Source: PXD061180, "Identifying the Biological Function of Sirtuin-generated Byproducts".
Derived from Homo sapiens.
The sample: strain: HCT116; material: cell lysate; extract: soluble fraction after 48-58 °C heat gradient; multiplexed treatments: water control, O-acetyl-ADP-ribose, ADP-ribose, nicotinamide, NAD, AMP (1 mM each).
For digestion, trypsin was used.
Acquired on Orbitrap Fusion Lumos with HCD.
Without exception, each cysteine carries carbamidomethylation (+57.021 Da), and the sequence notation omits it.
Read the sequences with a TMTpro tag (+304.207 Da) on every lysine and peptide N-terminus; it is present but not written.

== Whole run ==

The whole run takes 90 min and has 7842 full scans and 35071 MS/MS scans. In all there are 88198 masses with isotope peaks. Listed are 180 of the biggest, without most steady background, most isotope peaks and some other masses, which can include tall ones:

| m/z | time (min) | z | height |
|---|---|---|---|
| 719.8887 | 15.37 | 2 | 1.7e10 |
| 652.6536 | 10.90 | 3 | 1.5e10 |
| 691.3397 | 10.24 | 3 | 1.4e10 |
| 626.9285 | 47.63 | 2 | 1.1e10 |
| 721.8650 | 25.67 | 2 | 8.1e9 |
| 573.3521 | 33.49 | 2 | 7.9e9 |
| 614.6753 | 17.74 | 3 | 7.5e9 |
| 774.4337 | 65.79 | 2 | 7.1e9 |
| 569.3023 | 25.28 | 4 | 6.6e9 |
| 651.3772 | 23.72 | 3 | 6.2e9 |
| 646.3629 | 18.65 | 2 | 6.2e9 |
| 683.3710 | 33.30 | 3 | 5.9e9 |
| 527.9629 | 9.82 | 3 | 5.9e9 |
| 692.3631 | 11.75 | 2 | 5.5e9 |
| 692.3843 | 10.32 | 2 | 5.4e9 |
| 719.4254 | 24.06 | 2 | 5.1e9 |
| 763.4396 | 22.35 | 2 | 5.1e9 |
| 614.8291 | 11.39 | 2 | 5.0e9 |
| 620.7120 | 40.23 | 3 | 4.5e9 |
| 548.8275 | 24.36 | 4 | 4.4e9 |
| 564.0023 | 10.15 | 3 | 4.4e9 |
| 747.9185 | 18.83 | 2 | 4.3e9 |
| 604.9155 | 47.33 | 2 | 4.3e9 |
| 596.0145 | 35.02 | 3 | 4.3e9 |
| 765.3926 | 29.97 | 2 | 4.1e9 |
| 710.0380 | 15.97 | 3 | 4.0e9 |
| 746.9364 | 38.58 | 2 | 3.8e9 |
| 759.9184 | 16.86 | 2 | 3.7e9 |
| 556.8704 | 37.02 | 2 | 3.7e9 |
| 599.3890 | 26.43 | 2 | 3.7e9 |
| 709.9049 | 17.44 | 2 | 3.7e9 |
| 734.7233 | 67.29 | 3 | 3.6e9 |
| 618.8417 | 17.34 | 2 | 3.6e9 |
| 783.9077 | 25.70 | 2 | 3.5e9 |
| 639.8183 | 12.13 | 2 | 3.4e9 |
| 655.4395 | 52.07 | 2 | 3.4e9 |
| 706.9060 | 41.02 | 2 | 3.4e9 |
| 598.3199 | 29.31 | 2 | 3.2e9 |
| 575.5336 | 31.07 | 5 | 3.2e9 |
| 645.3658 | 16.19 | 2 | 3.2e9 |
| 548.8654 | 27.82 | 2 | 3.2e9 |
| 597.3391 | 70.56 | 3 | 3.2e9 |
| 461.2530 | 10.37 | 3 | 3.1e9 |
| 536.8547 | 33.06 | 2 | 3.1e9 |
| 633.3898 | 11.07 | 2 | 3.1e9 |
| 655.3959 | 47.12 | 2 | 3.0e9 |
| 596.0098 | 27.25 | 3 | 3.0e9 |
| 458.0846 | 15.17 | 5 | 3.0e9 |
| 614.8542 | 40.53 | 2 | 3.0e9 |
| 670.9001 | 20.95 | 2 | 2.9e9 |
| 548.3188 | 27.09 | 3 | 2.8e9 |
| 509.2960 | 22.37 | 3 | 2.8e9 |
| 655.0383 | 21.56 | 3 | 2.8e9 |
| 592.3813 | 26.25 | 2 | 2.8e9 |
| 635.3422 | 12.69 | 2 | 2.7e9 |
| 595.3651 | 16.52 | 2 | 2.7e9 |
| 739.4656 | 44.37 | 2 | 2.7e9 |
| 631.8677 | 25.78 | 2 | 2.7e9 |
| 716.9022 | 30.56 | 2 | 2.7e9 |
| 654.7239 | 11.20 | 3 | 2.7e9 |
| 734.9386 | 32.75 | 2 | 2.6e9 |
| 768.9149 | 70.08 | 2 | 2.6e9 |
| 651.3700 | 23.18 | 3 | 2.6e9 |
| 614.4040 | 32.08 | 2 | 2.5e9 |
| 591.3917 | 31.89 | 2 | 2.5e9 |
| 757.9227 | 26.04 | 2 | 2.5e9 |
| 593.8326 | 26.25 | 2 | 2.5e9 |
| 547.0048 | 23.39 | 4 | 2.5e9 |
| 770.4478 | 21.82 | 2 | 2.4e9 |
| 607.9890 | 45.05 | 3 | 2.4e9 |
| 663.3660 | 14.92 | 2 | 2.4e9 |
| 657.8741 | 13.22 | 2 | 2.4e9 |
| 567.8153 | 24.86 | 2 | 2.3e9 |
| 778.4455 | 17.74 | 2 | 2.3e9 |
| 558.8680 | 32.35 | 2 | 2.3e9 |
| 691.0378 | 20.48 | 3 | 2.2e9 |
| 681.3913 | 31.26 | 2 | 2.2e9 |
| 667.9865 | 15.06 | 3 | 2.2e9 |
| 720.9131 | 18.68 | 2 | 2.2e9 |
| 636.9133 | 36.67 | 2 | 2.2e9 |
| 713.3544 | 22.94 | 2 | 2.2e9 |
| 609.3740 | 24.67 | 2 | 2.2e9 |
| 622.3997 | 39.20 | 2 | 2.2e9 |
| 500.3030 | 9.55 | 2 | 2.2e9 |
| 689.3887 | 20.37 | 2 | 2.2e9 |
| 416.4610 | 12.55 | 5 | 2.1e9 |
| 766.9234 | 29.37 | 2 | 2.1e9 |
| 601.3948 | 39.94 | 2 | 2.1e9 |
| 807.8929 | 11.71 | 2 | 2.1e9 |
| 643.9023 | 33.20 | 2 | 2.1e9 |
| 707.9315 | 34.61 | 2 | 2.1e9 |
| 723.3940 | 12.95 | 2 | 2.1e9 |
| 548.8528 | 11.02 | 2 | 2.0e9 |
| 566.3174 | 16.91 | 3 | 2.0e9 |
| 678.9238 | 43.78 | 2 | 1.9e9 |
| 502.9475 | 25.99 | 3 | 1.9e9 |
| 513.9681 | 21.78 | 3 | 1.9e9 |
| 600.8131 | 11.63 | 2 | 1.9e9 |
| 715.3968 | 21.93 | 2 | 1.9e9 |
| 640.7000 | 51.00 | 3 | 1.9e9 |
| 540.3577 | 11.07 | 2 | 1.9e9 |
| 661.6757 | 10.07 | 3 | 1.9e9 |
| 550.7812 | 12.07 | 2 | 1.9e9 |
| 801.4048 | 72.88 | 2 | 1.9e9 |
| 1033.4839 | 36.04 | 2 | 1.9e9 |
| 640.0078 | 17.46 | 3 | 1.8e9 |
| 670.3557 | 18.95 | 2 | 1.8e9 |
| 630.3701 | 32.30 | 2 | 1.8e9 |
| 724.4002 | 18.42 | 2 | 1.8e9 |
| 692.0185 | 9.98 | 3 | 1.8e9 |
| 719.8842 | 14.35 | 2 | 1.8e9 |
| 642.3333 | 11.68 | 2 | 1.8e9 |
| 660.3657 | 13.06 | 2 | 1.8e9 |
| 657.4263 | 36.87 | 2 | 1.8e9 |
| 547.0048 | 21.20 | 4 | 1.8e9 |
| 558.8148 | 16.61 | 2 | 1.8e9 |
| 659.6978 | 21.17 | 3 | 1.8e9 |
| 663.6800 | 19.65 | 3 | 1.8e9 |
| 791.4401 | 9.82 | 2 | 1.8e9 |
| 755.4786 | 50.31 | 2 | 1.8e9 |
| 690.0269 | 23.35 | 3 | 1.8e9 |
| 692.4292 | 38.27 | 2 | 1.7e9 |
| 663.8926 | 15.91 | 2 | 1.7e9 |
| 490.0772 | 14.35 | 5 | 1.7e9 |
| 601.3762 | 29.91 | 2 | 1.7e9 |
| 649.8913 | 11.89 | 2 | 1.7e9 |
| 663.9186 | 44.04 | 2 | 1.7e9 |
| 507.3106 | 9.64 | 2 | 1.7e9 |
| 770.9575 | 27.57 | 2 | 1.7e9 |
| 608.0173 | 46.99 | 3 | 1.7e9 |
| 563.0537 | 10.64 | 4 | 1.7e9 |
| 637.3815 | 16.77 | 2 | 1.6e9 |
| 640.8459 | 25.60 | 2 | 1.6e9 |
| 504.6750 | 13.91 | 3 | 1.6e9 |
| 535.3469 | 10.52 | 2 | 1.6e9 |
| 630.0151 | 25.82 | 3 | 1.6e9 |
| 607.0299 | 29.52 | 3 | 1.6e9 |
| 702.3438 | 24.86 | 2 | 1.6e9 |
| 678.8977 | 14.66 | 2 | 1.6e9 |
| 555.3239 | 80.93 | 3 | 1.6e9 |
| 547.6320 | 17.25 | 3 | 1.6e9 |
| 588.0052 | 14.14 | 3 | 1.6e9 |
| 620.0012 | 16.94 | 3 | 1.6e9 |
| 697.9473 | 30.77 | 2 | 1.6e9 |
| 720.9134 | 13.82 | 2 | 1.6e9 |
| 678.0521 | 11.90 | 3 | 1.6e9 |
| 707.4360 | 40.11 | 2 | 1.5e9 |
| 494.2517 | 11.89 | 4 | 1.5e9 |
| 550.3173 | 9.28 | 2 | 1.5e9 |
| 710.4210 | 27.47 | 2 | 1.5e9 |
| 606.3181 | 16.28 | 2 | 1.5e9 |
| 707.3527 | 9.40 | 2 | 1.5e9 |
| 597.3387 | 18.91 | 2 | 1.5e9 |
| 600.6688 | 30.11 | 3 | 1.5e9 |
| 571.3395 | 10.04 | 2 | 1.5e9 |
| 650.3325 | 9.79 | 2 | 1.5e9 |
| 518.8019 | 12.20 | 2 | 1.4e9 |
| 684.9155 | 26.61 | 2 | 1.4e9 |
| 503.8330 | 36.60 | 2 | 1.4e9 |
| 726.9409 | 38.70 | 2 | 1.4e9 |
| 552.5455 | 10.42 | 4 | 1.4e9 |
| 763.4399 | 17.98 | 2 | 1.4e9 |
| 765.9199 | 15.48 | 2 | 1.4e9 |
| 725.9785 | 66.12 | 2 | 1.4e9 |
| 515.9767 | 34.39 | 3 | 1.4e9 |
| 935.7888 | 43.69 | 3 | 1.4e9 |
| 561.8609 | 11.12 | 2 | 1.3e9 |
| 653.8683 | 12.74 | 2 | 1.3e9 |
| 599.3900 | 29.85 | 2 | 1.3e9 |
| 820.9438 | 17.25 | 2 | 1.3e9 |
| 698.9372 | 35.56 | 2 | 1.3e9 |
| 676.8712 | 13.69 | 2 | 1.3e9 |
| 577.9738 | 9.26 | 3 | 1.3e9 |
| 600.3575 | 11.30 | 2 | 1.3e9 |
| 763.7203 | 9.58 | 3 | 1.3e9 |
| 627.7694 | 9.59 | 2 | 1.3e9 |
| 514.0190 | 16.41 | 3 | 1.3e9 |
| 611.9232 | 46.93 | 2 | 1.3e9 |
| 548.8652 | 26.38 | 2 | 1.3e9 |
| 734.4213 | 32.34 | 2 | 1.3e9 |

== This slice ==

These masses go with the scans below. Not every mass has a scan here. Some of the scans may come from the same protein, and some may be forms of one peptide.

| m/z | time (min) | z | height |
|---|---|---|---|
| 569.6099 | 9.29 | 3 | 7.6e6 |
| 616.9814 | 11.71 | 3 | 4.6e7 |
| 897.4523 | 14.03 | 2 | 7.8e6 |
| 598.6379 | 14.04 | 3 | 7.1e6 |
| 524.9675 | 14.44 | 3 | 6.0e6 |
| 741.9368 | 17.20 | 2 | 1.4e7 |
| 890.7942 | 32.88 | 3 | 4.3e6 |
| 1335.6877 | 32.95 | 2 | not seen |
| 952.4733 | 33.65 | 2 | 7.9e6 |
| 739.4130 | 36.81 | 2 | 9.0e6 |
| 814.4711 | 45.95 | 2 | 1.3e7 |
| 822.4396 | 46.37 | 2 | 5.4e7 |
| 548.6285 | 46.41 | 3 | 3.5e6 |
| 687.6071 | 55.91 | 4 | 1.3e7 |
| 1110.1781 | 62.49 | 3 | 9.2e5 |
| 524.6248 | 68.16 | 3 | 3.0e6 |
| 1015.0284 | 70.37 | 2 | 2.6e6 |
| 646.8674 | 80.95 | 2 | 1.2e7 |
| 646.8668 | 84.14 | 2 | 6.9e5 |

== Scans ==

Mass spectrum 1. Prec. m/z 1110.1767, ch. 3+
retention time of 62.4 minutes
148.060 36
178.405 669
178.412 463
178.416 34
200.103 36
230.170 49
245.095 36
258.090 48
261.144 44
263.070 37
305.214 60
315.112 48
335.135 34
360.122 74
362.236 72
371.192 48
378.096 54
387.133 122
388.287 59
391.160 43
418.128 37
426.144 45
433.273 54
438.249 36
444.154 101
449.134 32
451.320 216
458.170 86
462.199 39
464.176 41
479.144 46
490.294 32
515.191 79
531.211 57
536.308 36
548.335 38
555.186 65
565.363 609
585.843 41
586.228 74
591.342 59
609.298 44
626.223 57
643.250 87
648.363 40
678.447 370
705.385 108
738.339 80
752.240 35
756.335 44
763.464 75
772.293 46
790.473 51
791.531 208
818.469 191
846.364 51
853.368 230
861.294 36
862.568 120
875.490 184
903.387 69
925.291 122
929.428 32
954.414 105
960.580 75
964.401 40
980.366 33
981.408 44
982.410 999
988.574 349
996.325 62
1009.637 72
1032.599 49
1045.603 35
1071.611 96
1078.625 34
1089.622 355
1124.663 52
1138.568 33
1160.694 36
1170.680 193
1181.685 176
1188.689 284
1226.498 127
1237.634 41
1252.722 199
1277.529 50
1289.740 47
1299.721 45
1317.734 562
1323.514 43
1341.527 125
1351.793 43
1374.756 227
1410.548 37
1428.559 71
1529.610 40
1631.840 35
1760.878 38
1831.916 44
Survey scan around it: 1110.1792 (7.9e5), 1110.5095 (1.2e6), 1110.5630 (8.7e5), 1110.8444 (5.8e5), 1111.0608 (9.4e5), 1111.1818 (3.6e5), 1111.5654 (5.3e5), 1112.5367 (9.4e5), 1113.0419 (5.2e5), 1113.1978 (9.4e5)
Proposed sequence: GSCEDEPM[+15.9949]DSTM[+15.9949]DDAVAGDFALINK, probability 0.99
From: Arginyl-tRNA--protein transferase 1 (ATE1, O95260)
Labelled peaks: 451.320 is y1, 565.363 is y2, 678.447 is y3, 791.531 is y4, 862.568 is y5, 1009.637 is y6, 1124.663 is y7, 1181.685 is y8, 591.342 is y8^2+, 1252.722 is y9, 1351.793 is y10, 362.236 is b1, 609.298 is b3, 738.339 is b4, 853.368 is b5, 982.410 is b6, 1226.498 is b8, 1341.527 is b9, 1428.559 is b10, 1529.610 is b11, 548.335 is y2-NH3, 964.401 is b6-H2O, 1277.529 is b9-CH4SO, 1323.514 is b9-H2O, 1410.548 is b10-H2O, 954.414 is a6, 360.122 is int. PM[+15.9949]D, 378.096 is int. M[+15.9949]DD, 391.160 is int. AGDF, 449.134 is int. M[+15.9949]DDA, 479.144 is int. TM[+15.9949]DD, 305.214 is intact tag

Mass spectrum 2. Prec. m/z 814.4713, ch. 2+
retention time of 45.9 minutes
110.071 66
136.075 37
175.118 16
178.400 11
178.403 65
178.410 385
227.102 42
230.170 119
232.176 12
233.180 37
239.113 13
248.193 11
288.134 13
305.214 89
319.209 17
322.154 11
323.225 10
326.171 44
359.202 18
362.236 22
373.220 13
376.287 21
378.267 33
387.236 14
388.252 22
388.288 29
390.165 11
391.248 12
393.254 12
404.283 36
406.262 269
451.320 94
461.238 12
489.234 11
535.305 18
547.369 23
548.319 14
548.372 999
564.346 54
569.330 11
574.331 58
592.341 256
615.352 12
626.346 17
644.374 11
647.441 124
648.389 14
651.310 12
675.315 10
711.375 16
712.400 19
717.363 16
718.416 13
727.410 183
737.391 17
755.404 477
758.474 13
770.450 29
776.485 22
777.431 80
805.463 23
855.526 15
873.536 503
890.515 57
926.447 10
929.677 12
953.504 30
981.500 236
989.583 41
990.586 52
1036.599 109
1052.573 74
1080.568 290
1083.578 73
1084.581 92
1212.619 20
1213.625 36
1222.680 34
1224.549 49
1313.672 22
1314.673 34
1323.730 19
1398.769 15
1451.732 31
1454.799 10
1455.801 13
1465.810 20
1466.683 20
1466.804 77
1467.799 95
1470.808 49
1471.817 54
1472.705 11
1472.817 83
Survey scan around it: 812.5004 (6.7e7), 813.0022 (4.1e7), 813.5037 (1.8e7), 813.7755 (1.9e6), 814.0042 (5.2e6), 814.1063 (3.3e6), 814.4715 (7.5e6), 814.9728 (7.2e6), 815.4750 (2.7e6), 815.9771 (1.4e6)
Proposed sequence: TWYPEVPK, probability 0.99
From: C4b-binding protein alpha chain (C4BPA, P04003)
Labelled peaks: 451.320 is y1, 548.372 is y2, 647.441 is y3, 776.485 is y4, 873.536 is y5, 1036.599 is y6, 1222.680 is y7, 406.262 is b1, 592.341 is b2, 755.404 is b3, 981.500 is b5, 1080.568 is b6, 758.474 is y4-H2O, 855.526 is y5-H2O, 574.331 is b2-H2O, 737.391 is b3-H2O, 378.267 is a1, 564.346 is a2, 727.410 is a3, 953.504 is a5, 1052.573 is a6, 805.463 is prec-H2O^2+, 227.102 is int. PE, 326.171 is int. PEV, 390.165 is int. YPE, 489.234 is int. YPEV, 136.075 is immonium Y, 305.214 is intact tag

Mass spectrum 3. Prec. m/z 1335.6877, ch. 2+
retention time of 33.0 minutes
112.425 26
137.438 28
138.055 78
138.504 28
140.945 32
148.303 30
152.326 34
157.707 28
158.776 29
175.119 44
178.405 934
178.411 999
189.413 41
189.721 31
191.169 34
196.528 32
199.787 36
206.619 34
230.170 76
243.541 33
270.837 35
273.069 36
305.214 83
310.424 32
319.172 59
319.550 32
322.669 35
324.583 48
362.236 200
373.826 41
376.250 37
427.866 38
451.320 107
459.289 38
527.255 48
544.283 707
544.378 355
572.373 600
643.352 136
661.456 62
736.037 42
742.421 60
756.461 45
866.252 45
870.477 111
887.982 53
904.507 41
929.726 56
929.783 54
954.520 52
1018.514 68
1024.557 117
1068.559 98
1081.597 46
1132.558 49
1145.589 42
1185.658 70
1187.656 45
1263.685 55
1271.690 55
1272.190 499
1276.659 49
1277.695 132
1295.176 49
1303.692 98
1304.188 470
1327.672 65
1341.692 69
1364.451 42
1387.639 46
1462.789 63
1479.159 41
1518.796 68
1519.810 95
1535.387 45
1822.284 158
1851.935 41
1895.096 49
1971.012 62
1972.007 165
Proposed sequence: GPIPSGM[+15.9949]QGPSPINM[+15.9949]GAVVPQGSR, probability 0.99
From: Cleavage stimulation factor subunit 2 (CSTF2, P33240)
Labelled peaks: 175.119 is y1, 319.172 is y3, 544.283 is y5, 643.352 is y6, 742.421 is y7, 870.477 is y9, 1341.692 is y13, 362.236 is b1, 459.289 is b2, 572.373 is b3, 756.461 is b5, 1145.589 is b9, 527.255 is y5-NH3, 1277.695 is y13-CH4SO, 1518.796 is y16-CH4SO, 1081.597 is b9-CH4SO, 544.378 is a3, 1303.692 is prec-CH4SO^2+, 305.214 is intact tag, 1519.810 is y16-CH4SO 13C

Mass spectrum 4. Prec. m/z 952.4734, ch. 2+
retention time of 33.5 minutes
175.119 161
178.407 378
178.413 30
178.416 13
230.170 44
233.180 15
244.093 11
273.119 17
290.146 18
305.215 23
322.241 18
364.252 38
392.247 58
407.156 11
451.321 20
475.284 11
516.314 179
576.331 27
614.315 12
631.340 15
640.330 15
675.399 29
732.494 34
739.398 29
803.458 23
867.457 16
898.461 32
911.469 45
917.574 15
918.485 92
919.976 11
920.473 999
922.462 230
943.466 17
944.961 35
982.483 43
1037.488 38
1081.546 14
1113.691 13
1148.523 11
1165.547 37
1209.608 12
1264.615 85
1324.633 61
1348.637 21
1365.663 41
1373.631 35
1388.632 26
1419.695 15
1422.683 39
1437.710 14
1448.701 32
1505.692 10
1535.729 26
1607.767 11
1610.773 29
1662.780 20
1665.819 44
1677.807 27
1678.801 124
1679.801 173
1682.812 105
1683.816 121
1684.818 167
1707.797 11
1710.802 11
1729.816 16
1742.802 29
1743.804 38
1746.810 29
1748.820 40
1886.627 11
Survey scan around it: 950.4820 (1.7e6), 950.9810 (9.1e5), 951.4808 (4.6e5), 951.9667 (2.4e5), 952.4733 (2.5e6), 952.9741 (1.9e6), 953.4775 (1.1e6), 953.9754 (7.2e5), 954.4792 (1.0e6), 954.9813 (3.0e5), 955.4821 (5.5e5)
Proposed sequence: SM[+15.9949]TVQDYQDLIDR, probability 0.99
From: Arginyl-tRNA--protein transferase 1 (ATE1, O95260)
Labelled peaks: 175.119 is y1, 290.146 is y2, 516.314 is y4, 631.340 is y5, 922.462 is y7, 1037.488 is y8, 1165.547 is y9, 1264.615 is y10, 1365.663 is y11, 392.247 is b1, 640.330 is b3, 739.398 is b4, 867.457 is b5, 982.483 is b6, 1388.632 is b9, 1729.816 is b12, 273.119 is y2-NH3, 614.315 is y5-NH3, 1148.523 is y9-NH3, 1348.637 is y11-NH3, 1448.701 is y12-CH4SO, 475.284 is b2-CH4SO, 576.331 is b3-CH4SO, 675.399 is b4-CH4SO, 803.458 is b5-CH4SO, 918.485 is b6-CH4SO, 1081.546 is b7-CH4SO, 1209.608 is b8-CH4SO, 1324.633 is b9-CH4SO, 1437.710 is b10-CH4SO, 1665.819 is b12-CH4SO, 364.252 is a1, 920.473 is prec-CH4SO^2+, 943.466 is prec-H2O^2+, 407.156 is int. QDY, 305.215 is intact tag

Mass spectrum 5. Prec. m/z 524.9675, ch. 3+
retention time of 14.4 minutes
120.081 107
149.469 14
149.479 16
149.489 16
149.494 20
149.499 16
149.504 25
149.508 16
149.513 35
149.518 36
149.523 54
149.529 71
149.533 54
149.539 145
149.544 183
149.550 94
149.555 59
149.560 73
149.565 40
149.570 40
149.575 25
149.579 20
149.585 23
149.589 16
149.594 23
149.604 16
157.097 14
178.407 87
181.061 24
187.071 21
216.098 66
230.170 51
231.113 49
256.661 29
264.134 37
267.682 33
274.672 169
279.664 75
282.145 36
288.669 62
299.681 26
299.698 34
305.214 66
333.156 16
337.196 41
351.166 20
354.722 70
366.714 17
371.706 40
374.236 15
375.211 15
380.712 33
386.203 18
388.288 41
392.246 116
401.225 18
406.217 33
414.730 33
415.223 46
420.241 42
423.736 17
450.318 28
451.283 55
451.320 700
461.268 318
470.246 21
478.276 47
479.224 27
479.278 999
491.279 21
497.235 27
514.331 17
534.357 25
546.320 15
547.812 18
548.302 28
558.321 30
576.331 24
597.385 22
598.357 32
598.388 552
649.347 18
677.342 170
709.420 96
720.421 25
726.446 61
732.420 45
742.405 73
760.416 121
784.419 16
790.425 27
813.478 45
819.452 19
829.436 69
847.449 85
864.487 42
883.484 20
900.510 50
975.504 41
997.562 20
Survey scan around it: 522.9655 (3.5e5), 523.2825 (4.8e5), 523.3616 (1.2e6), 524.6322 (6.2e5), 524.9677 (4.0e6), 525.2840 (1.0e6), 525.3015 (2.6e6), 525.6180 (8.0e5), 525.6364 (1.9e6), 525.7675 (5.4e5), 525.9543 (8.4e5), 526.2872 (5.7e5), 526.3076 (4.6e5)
Proposed sequence: SSPPSSQFK, probability 0.99
From: Arginyl-tRNA--protein transferase 1 (ATE1, O95260)
Labelled peaks: 451.320 is y1, 598.388 is y2, 299.698 is y2^2+, 726.446 is y3, 813.478 is y4, 900.510 is y5, 997.562 is y6, 547.812 is y7^2+, 392.246 is b1, 479.278 is b2, 576.331 is b3, 760.416 is b5, 847.449 is b6, 975.504 is b7, 709.420 is y3-NH3, 883.484 is y5-NH3, 461.268 is b2-H2O, 558.321 is b3-H2O, 742.405 is b5-H2O, 829.436 is b6-H2O, 451.283 is a2, 732.420 is a5, 819.452 is a6, 216.098 is int. SQ, 264.134 is int. SPP-H2O, 282.145 is int. SPP, 497.235 is int. PPSSQ, 120.081 is immonium F, 305.214 is intact tag

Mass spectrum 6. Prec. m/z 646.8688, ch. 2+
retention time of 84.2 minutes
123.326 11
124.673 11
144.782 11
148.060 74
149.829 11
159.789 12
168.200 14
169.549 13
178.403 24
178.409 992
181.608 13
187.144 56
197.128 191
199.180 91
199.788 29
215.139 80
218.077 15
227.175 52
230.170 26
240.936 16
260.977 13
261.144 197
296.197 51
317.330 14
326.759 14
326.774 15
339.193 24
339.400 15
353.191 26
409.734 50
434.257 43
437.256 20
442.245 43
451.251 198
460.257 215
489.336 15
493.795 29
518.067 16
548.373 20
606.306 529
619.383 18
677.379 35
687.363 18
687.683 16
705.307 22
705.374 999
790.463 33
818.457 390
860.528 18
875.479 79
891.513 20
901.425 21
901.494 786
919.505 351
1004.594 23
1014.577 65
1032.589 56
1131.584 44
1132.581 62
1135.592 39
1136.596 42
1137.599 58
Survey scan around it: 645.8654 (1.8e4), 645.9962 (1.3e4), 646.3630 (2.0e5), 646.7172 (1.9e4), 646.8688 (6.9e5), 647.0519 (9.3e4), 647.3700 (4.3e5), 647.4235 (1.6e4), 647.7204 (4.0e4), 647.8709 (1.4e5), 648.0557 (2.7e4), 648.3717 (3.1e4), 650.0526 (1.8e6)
Proposed sequence: no reliable match

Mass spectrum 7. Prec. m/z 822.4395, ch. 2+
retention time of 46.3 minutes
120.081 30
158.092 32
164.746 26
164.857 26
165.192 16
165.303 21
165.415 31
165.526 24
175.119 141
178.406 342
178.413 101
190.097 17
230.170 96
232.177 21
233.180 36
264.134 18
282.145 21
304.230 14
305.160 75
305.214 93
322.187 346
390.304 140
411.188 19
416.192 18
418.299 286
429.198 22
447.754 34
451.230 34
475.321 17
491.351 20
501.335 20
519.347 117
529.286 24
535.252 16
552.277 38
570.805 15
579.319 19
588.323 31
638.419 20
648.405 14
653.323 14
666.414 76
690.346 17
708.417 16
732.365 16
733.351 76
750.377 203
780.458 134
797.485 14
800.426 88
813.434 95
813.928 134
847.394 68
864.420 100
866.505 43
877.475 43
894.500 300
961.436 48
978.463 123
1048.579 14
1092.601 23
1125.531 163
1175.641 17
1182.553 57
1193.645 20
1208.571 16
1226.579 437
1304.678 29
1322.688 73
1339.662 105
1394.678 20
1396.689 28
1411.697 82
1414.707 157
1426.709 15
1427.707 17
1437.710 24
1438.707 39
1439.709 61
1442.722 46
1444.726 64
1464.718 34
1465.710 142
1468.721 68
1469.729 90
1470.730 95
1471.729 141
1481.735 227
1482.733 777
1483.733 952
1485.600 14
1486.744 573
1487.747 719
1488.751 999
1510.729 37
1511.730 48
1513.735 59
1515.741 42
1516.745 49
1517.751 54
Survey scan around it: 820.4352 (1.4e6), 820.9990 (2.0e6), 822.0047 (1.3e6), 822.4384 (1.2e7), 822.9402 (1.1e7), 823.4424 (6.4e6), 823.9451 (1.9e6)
Proposed sequence: LTFNNPTTEFR, probability 0.99
From: Protein ENL (MLLT1, Q03111)
Labelled peaks: 175.119 is y1, 322.187 is y2, 451.230 is y3, 552.277 is y4, 653.323 is y5, 750.377 is y6, 864.420 is y7, 978.463 is y8, 1125.531 is y9, 1226.579 is y10, 418.299 is b1, 519.347 is b2, 666.414 is b3, 780.458 is b4, 894.500 is b5, 1092.601 is b7, 1193.645 is b8, 1322.688 is b9, 158.092 is y1-NH3, 305.160 is y2-NH3, 535.252 is y4-NH3, 732.365 is y6-H2O, 733.351 is y6-NH3, 847.394 is y7-NH3, 961.436 is y8-NH3, 1208.571 is y10-H2O, 501.335 is b2-H2O, 648.405 is b3-H2O, 877.475 is b5-NH3, 1175.641 is b8-H2O, 1304.678 is b9-H2O, 390.304 is a1, 491.351 is a2, 638.419 is a3, 866.505 is a5, 813.434 is prec-H2O^2+, 813.928 is prec-NH3^2+, 429.198 is int. PTTE, 120.081 is immonium F, 305.214 is intact tag

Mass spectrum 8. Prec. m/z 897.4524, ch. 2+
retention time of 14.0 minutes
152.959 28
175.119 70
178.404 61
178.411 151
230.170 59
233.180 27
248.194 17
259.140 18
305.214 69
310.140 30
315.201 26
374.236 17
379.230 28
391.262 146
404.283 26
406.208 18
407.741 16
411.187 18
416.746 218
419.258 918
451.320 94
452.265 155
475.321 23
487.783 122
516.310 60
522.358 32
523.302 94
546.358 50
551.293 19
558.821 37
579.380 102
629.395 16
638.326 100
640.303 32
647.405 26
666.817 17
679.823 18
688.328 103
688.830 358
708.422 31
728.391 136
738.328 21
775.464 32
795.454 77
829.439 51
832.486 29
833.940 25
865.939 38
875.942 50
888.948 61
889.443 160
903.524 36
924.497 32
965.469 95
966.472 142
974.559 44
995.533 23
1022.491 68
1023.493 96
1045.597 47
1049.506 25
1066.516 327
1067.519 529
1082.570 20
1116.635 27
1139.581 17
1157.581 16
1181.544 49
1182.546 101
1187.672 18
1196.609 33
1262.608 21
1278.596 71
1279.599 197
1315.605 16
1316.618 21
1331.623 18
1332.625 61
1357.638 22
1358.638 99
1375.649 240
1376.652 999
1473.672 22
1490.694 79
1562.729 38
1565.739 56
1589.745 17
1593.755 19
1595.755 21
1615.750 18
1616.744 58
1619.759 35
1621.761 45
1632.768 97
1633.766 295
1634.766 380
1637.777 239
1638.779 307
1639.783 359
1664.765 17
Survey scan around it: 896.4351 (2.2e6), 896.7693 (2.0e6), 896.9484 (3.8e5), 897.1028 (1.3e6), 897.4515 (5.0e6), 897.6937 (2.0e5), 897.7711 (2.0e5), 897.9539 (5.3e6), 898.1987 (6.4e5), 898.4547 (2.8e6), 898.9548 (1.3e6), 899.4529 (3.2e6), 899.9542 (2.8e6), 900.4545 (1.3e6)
Proposed sequence: NPPDTPTESQFTR, probability 0.99
From: Arginyl-tRNA--protein transferase 1 (ATE1, O95260)
Labelled peaks: 175.119 is y1, 551.293 is y4, 638.326 is y5, 965.469 is y8, 1066.516 is y9, 1181.544 is y10, 1278.596 is y11, 1375.649 is y12, 688.328 is y12^2+, 419.258 is b1, 516.310 is b2, 728.391 is b4, 829.439 is b5, 259.140 is y2-NH3, 406.208 is y3-NH3, 1357.638 is y12-H2O, 391.262 is a1, 888.948 is prec-NH3^2+, 310.140 is int. PPD, 411.187 is int. PPDT, 305.214 is intact tag

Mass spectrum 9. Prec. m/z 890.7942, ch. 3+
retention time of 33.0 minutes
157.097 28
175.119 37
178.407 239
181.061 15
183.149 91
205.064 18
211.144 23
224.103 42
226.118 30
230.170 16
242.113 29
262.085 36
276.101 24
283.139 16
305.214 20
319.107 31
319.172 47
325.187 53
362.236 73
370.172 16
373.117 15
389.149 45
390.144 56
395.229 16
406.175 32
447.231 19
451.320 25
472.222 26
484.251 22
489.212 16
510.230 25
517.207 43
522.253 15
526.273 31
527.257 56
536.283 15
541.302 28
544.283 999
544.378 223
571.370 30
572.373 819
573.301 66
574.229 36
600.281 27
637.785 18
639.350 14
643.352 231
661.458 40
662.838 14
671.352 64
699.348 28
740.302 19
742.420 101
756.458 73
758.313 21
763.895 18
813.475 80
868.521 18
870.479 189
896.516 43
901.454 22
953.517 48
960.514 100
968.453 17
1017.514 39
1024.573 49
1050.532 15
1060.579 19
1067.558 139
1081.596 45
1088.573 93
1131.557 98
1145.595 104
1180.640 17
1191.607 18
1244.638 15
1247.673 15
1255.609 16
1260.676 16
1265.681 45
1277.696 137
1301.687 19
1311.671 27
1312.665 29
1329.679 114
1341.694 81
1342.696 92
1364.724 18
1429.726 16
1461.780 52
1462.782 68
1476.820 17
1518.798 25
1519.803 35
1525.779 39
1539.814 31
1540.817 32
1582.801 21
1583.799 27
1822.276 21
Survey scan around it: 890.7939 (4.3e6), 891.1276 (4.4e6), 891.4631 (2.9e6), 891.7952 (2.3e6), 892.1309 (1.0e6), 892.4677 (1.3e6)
Same neutral mass as scan 3, in a different charge state and at about the same time. Recurring here: that scan's b9, y1, y3, y5, y6, y7, y9 and y13.
Proposed sequence: GPIPSGM[+15.9949]QGPSPINM[+15.9949]GAVVPQGSR, probability 0.99
From: Cleavage stimulation factor subunit 2 (CSTF2, P33240)
Labelled peaks: 175.119 is y1, 319.172 is y3, 447.231 is y4, 544.283 is y5, 643.352 is y6, 742.420 is y7, 870.479 is y9, 1017.514 is y10, 1131.557 is y11, 1244.638 is y12, 1341.694 is y13, 671.352 is y13^2+, 1525.779 is y15, 1582.801 is y16, 362.236 is b1, 572.373 is b3, 756.458 is b5, 813.475 is b6, 960.514 is b7, 1088.573 is b8, 1145.595 is b9, 1329.679 is b11, 1539.814 is b13, 526.273 is y5-H2O, 527.257 is y5-NH3, 953.517 is y10-CH4SO, 1067.558 is y11-CH4SO, 1180.640 is y12-CH4SO, 1277.696 is y13-CH4SO, 639.350 is y13-CH4SO^2+, 662.838 is y13-NH3^2+, 1364.724 is y14-CH4SO, 1461.780 is y15-CH4SO, 1518.798 is y16-CH4SO, 896.516 is b7-CH4SO, 1024.573 is b8-CH4SO, 1081.596 is b9-CH4SO, 1265.681 is b11-CH4SO, 1311.671 is b11-H2O, 544.378 is a3, 1060.579 is a8, 1301.687 is a11, 183.149 is int. PI-CO, 205.064 is int. GM[+15.9949], 211.144 is int. PI, 224.103 is int. PSG-H2O, 226.118 is int. PQ, 242.113 is int. PSG, 262.085 is int. NM[+15.9949], 276.101 is int. M[+15.9949]Q, 283.139 is int. QGP, 319.107 is int. NM[+15.9949]G, 325.187 is int. PIN, 370.172 is int. QGPS, 389.149 is int. PSGM[+15.9949], 390.144 is int. GM[+15.9949]QG, 395.229 is int. PIPS, 472.222 is int. PINM[+15.9949], 517.207 is int. PSGM[+15.9949]Q, 574.229 is int. PSGM[+15.9949]QG, 600.281 is int. PINM[+15.9949]GA, 305.214 is intact tag, 1312.665 is b11-H2O 13C, 1342.696 is y13 13C, 1462.782 is y15-CH4SO 13C, 1519.803 is y16-CH4SO 13C, 1540.817 is b13 13C, 1583.799 is y16 13C

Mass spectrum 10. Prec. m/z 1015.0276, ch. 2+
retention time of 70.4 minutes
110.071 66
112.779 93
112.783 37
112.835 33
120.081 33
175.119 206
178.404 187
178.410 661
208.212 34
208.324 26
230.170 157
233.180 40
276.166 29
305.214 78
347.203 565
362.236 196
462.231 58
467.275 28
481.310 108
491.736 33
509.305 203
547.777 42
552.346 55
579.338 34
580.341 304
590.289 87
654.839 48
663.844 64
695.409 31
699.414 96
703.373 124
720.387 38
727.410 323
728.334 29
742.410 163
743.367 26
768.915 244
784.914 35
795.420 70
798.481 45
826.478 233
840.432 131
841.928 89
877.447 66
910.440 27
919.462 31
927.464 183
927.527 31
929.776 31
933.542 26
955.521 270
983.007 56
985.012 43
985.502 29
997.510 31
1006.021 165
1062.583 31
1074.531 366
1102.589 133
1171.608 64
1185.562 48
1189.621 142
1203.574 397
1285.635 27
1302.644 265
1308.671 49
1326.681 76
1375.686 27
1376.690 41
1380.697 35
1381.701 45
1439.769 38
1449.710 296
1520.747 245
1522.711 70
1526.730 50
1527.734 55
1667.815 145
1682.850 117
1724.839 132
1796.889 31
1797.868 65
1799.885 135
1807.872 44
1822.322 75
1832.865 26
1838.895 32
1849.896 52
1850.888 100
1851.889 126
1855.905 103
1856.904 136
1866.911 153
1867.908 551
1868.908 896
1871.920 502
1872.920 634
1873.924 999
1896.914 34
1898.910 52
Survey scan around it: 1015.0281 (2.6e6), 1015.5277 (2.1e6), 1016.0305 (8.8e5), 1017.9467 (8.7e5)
Proposed sequence: GFAFVEFSHLQDATR, probability 0.99
From: Isoform 5 of RNA-binding protein 10 (RBM10, P98175-5) (or a close relative)
Labelled peaks: 175.119 is y1, 276.166 is y2, 347.203 is y3, 462.231 is y4, 590.289 is y5, 703.373 is y6, 840.432 is y7, 927.464 is y8, 1074.531 is y9, 1203.574 is y10, 1302.644 is y11, 1449.710 is y12, 1520.747 is y13, 1667.815 is y14, 362.236 is b1, 509.305 is b2, 580.341 is b3, 727.410 is b4, 826.478 is b5, 955.521 is b6, 1102.589 is b7, 1189.621 is b8, 1326.681 is b9, 663.844 is b9^2+, 1439.769 is b10, 720.387 is b10^2+, 1682.850 is b12, 841.928 is b12^2+, 877.447 is b13^2+, 910.440 is y8-NH3, 1185.562 is y10-H2O, 1171.608 is b8-H2O, 1308.671 is b9-H2O, 654.839 is b9-H2O^2+, 919.462 is b14-NH3^2+, 481.310 is a2, 552.346 is a3, 699.414 is a4, 798.481 is a5, 927.527 is a6, 1006.021 is prec-H2O^2+, 110.071 is immonium H, 120.081 is immonium F, 305.214 is intact tag

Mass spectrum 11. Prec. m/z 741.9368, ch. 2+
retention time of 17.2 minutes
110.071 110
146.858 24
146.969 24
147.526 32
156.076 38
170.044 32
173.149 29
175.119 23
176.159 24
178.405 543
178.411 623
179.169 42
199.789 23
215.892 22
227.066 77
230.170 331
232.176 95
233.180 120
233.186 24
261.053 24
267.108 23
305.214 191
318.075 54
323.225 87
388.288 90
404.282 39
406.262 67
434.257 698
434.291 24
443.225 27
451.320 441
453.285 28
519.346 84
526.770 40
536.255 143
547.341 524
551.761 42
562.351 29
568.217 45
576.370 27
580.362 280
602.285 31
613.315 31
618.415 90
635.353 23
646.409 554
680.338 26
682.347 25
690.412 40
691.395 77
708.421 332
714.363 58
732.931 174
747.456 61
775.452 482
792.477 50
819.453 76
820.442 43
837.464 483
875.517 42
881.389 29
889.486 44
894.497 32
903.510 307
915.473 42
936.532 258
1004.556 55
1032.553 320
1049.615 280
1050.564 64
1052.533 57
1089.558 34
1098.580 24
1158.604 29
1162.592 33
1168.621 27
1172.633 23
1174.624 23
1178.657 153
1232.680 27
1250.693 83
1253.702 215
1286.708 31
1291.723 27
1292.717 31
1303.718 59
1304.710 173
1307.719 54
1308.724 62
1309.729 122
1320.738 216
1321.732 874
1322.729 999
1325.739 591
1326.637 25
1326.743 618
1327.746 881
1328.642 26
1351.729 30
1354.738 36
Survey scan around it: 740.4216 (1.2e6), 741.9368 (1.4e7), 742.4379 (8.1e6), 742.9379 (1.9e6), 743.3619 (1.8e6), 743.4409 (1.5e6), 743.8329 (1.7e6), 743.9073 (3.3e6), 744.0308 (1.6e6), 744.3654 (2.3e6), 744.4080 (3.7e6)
Proposed sequence: ELVEQEK, probability 0.50; or EIVEQEK, probability 0.50
Leucine and isoleucine cannot be told apart here.
From: Caspase recruitment domain-containing protein 8 (CARD8, Q9Y2G2) (or a close relative)
Labelled peaks (best match): 451.320 is y1, 580.362 is y2, 708.421 is y3, 837.464 is y4, 936.532 is y5, 1049.615 is y6, 434.257 is b1, 547.341 is b2, 646.409 is b3, 775.452 is b4, 903.510 is b5, 1032.553 is b6, 434.291 is y1-NH3, 562.351 is y2-H2O, 690.412 is y3-H2O, 691.395 is y3-NH3, 819.453 is y4-H2O, 820.442 is y4-NH3, 406.262 is a1, 519.346 is a2, 618.415 is a3, 747.456 is a4, 875.517 is a5, 1004.556 is a6, 732.931 is prec-H2O^2+, 305.214 is intact tag

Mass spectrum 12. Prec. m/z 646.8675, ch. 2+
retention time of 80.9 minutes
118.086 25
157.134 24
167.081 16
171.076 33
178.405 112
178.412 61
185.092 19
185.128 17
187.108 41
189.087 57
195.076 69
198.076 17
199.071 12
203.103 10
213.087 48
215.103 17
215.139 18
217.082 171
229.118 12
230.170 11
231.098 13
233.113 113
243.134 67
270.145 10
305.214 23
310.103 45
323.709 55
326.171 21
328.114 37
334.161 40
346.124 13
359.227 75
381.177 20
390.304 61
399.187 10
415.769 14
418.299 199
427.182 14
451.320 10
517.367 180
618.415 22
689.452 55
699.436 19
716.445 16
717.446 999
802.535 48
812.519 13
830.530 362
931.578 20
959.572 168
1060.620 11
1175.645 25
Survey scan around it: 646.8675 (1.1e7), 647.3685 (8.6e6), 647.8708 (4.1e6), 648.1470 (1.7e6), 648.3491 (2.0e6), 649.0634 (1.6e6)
Proposed sequence: IVEALETDV, probability 0.99
From: Lymphokine-activated killer T-cell-originated protein kinase (PBK, Q96KB5)
Labelled peaks: 118.086 is y1, 233.113 is y2, 334.161 is y3, 418.299 is b1, 517.367 is b2, 717.446 is b4, 830.530 is b5, 959.572 is b6, 1060.620 is b7, 1175.645 is b8, 215.103 is y2-H2O, 699.436 is b4-H2O, 812.519 is b5-H2O, 390.304 is a1, 618.415 is a3, 689.452 is a4, 802.535 is a5, 931.578 is a6, 157.134 is int. AL-CO, 185.128 is int. AL, 189.087 is int. TD-CO, 199.071 is int. TD-H2O, 203.103 is int. ET-CO, 213.087 is int. ET-H2O, 215.139 is int. LE-CO, 217.082 is int. TD, 229.118 is int. VE, 231.098 is int. ET, 243.134 is int. LE, 328.114 is int. ETD-H2O, 346.124 is int. ETD, 305.214 is intact tag

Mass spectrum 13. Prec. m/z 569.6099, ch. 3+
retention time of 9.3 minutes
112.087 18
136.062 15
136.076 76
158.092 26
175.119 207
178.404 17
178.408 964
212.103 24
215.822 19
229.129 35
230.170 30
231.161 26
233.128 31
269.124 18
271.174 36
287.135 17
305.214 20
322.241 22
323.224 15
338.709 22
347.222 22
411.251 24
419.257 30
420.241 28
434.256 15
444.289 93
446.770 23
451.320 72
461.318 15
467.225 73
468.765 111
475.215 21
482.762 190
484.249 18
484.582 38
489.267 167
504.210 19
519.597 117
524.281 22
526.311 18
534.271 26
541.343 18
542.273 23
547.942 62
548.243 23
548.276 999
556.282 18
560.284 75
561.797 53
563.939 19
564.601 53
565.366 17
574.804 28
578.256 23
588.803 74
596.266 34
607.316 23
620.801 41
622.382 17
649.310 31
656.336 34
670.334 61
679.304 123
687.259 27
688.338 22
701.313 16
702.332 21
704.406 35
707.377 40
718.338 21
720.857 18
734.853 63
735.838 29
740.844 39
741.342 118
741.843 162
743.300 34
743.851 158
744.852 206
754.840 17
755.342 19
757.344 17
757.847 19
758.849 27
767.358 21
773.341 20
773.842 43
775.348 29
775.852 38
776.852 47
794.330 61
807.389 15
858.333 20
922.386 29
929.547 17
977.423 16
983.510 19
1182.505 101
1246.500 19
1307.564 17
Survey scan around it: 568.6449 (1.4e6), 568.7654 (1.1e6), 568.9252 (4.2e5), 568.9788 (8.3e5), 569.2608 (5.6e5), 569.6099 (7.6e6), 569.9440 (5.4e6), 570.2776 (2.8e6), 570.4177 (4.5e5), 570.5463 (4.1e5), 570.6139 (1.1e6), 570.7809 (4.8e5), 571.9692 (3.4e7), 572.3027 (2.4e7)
Proposed sequence: RPYQDM[+15.9949]EYER, probability 0.99
From: Isoform 5 of RNA-binding protein 10 (RBM10, P98175-5)
Labelled peaks: 175.119 is y1, 467.225 is y3, 596.266 is y4, 743.300 is y5, 858.333 is y6, 1246.500 is y9, 461.318 is b1, 231.161 is b1^2+, 482.762 is b5^2+, 556.282 is b6^2+, 620.801 is b7^2+, 702.332 is b8^2+, 158.092 is y1-NH3, 287.135 is y2-NH3, 578.256 is y4-H2O, 679.304 is y5-CH4SO, 794.330 is y6-CH4SO, 922.386 is y7-CH4SO, 1182.505 is y9-CH4SO, 541.343 is b2-NH3, 271.174 is b2-NH3^2+, 704.406 is b3-NH3, 757.847 is b9-H2O^2+, 548.276 is prec-CH4SO^3+, 563.939 is prec-NH3^3+, 112.087 is immonium R-NH3, 136.076 is immonium Y, 305.214 is intact tag

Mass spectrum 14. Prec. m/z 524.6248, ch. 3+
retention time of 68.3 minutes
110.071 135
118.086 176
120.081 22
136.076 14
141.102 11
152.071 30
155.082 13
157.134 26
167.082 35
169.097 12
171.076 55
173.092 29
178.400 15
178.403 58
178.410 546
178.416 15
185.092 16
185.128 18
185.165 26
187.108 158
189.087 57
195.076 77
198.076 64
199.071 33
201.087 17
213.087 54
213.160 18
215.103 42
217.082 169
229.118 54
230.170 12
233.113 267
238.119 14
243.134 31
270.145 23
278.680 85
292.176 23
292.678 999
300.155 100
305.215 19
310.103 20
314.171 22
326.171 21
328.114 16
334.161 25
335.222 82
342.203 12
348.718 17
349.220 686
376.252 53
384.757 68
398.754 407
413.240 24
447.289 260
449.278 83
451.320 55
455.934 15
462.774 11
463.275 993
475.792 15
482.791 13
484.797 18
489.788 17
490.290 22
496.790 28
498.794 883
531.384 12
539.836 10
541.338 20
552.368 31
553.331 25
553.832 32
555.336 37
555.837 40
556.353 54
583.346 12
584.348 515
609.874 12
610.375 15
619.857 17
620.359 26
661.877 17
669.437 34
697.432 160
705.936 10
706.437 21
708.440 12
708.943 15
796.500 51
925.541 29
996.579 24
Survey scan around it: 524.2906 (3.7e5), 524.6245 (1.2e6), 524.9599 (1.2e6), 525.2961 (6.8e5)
Compared with scan 12, this peptide measures about 279.13 Da heavier. Shared peaks include that scan's y1, y2 and y3. Moved by the same mass: scan 12's b1 to 697.432 (b4 here), b2 to 796.500 (b5 here), b4 to 996.579 (b7 here).
Proposed sequence: AAHIVEALETDV, probability 0.99
From: Lymphokine-activated killer T-cell-originated protein kinase (PBK, Q96KB5)
Labelled peaks: 118.086 is y1, 233.113 is y2, 334.161 is y3, 376.252 is b1, 447.289 is b2, 584.348 is b3, 292.678 is b3^2+, 697.432 is b4, 349.220 is b4^2+, 796.500 is b5, 398.754 is b5^2+, 925.541 is b6, 463.275 is b6^2+, 996.579 is b7, 498.794 is b7^2+, 555.336 is b8^2+, 619.857 is b9^2+, 215.103 is y2-H2O, 489.788 is b7-H2O^2+, 556.353 is a3, 669.437 is a4, 157.134 is int. AL-CO, 173.092 is int. EA-CO, 185.128 is int. AL, 185.165 is int. IV-CO, 189.087 is int. TD-CO, 199.071 is int. TD-H2O, 201.087 is int. EA, 213.160 is int. IV, 217.082 is int. TD, 229.118 is int. VE, 243.134 is int. LE, 300.155 is int. VEA, 314.171 is int. EAL, 342.203 is int. IVE, 413.240 is int. IVEA, 110.071 is immonium H, 305.215 is intact tag, 555.837 is b8^2+ 13C

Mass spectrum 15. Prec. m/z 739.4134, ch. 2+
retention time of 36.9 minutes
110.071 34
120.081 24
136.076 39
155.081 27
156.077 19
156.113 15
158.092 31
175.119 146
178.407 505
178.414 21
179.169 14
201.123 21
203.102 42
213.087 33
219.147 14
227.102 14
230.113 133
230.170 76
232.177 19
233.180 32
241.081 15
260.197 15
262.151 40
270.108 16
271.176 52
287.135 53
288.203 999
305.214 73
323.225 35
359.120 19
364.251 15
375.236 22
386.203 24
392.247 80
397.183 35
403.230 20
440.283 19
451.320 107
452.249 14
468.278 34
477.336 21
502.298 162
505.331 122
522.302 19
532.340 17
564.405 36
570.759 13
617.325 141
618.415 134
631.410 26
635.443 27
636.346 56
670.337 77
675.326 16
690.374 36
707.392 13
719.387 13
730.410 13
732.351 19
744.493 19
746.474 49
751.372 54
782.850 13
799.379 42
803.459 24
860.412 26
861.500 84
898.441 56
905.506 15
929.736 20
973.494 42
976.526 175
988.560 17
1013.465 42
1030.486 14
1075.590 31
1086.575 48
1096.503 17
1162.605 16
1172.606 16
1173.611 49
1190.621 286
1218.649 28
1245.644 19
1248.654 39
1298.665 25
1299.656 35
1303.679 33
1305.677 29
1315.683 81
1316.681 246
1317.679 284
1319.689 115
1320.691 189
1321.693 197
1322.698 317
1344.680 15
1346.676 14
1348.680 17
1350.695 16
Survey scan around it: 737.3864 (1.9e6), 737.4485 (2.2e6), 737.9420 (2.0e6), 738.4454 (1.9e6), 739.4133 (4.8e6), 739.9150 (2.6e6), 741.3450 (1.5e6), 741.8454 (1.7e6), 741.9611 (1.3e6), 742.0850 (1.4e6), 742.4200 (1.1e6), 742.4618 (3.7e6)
Proposed sequence: SLIQDDVDLR, probability 0.99
From: Transmembrane prolyl 4-hydroxylase (P4HTM, Q9NXG6)
Labelled peaks: 175.119 is y1, 288.203 is y2, 403.230 is y3, 502.298 is y4, 617.325 is y5, 732.351 is y6, 860.412 is y7, 973.494 is y8, 1086.575 is y9, 392.247 is b1, 505.331 is b2, 618.415 is b3, 746.474 is b4, 861.500 is b5, 976.526 is b6, 1075.590 is b7, 1190.621 is b8, 158.092 is y1-NH3, 271.176 is y2-NH3, 386.203 is y3-NH3, 1172.606 is b8-H2O, 364.251 is a1, 477.336 is a2, 730.410 is prec-H2O^2+, 359.120 is int. QDD, 305.214 is intact tag

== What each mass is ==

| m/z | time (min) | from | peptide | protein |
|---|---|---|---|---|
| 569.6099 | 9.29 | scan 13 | RPYQDM[+15.9949]EYER | RBM10 |
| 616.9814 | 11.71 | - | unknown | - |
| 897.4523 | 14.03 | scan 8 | NPPDTPTESQFTR | ATE1 |
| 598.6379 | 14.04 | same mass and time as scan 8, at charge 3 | NPPDTPTESQFTR | ATE1 |
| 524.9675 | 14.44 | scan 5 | SSPPSSQFK | ATE1 |
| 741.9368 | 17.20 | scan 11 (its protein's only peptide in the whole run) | ELVEQEK (I or L uncertain) | CARD8 (or a close relative) (rests on one peptide) |
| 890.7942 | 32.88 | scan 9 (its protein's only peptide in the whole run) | GPIPSGM[+15.9949]QGPSPINM[+15.9949]GAVVPQGSR | CSTF2 (rests on one peptide) |
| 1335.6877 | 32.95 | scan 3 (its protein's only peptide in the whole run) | GPIPSGM[+15.9949]QGPSPINM[+15.9949]GAVVPQGSR | CSTF2 (rests on one peptide) |
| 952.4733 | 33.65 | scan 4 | SM[+15.9949]TVQDYQDLIDR | ATE1 |
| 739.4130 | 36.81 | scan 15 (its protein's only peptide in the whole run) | SLIQDDVDLR | P4HTM (rests on one peptide) |
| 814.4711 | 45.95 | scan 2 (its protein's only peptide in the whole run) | TWYPEVPK | C4BPA (rests on one peptide) |
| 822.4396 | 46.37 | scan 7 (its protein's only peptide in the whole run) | LTFNNPTTEFR | MLLT1 (rests on one peptide) |
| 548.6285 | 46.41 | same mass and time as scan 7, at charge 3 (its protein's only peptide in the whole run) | LTFNNPTTEFR | MLLT1 (rests on one peptide) |
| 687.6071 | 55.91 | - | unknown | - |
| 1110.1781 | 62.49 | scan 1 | GSCEDEPM[+15.9949]DSTM[+15.9949]DDAVAGDFALINK | ATE1 |
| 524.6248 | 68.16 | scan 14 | AAHIVEALETDV | PBK |
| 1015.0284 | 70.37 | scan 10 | GFAFVEFSHLQDATR | RBM10 (or a close relative) |
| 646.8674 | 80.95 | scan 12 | IVEALETDV | PBK |
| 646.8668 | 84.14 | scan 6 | unknown | - |

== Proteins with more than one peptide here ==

- Scans 1, 4, 5 and 8: 4 peptides of Arginyl-tRNA--protein transferase 1 (ATE1, O95260). These scans cover residues 41-53, 109-133, 277-285 and 305-317 of its 518 residues.
- Scans 10 and 13: 2 peptides of Isoform 5 of RNA-binding protein 10 (RBM10, P98175-5). These scans cover residues 61-70 and 237-251 of its 995 residues. 1 of the peptides could also come from a close relative.
- Scans 12 and 14: 2 peptides of Lymphokine-activated killer T-cell-originated protein kinase (PBK, Q96KB5). These scans cover residues 311-322 of its 322 residues.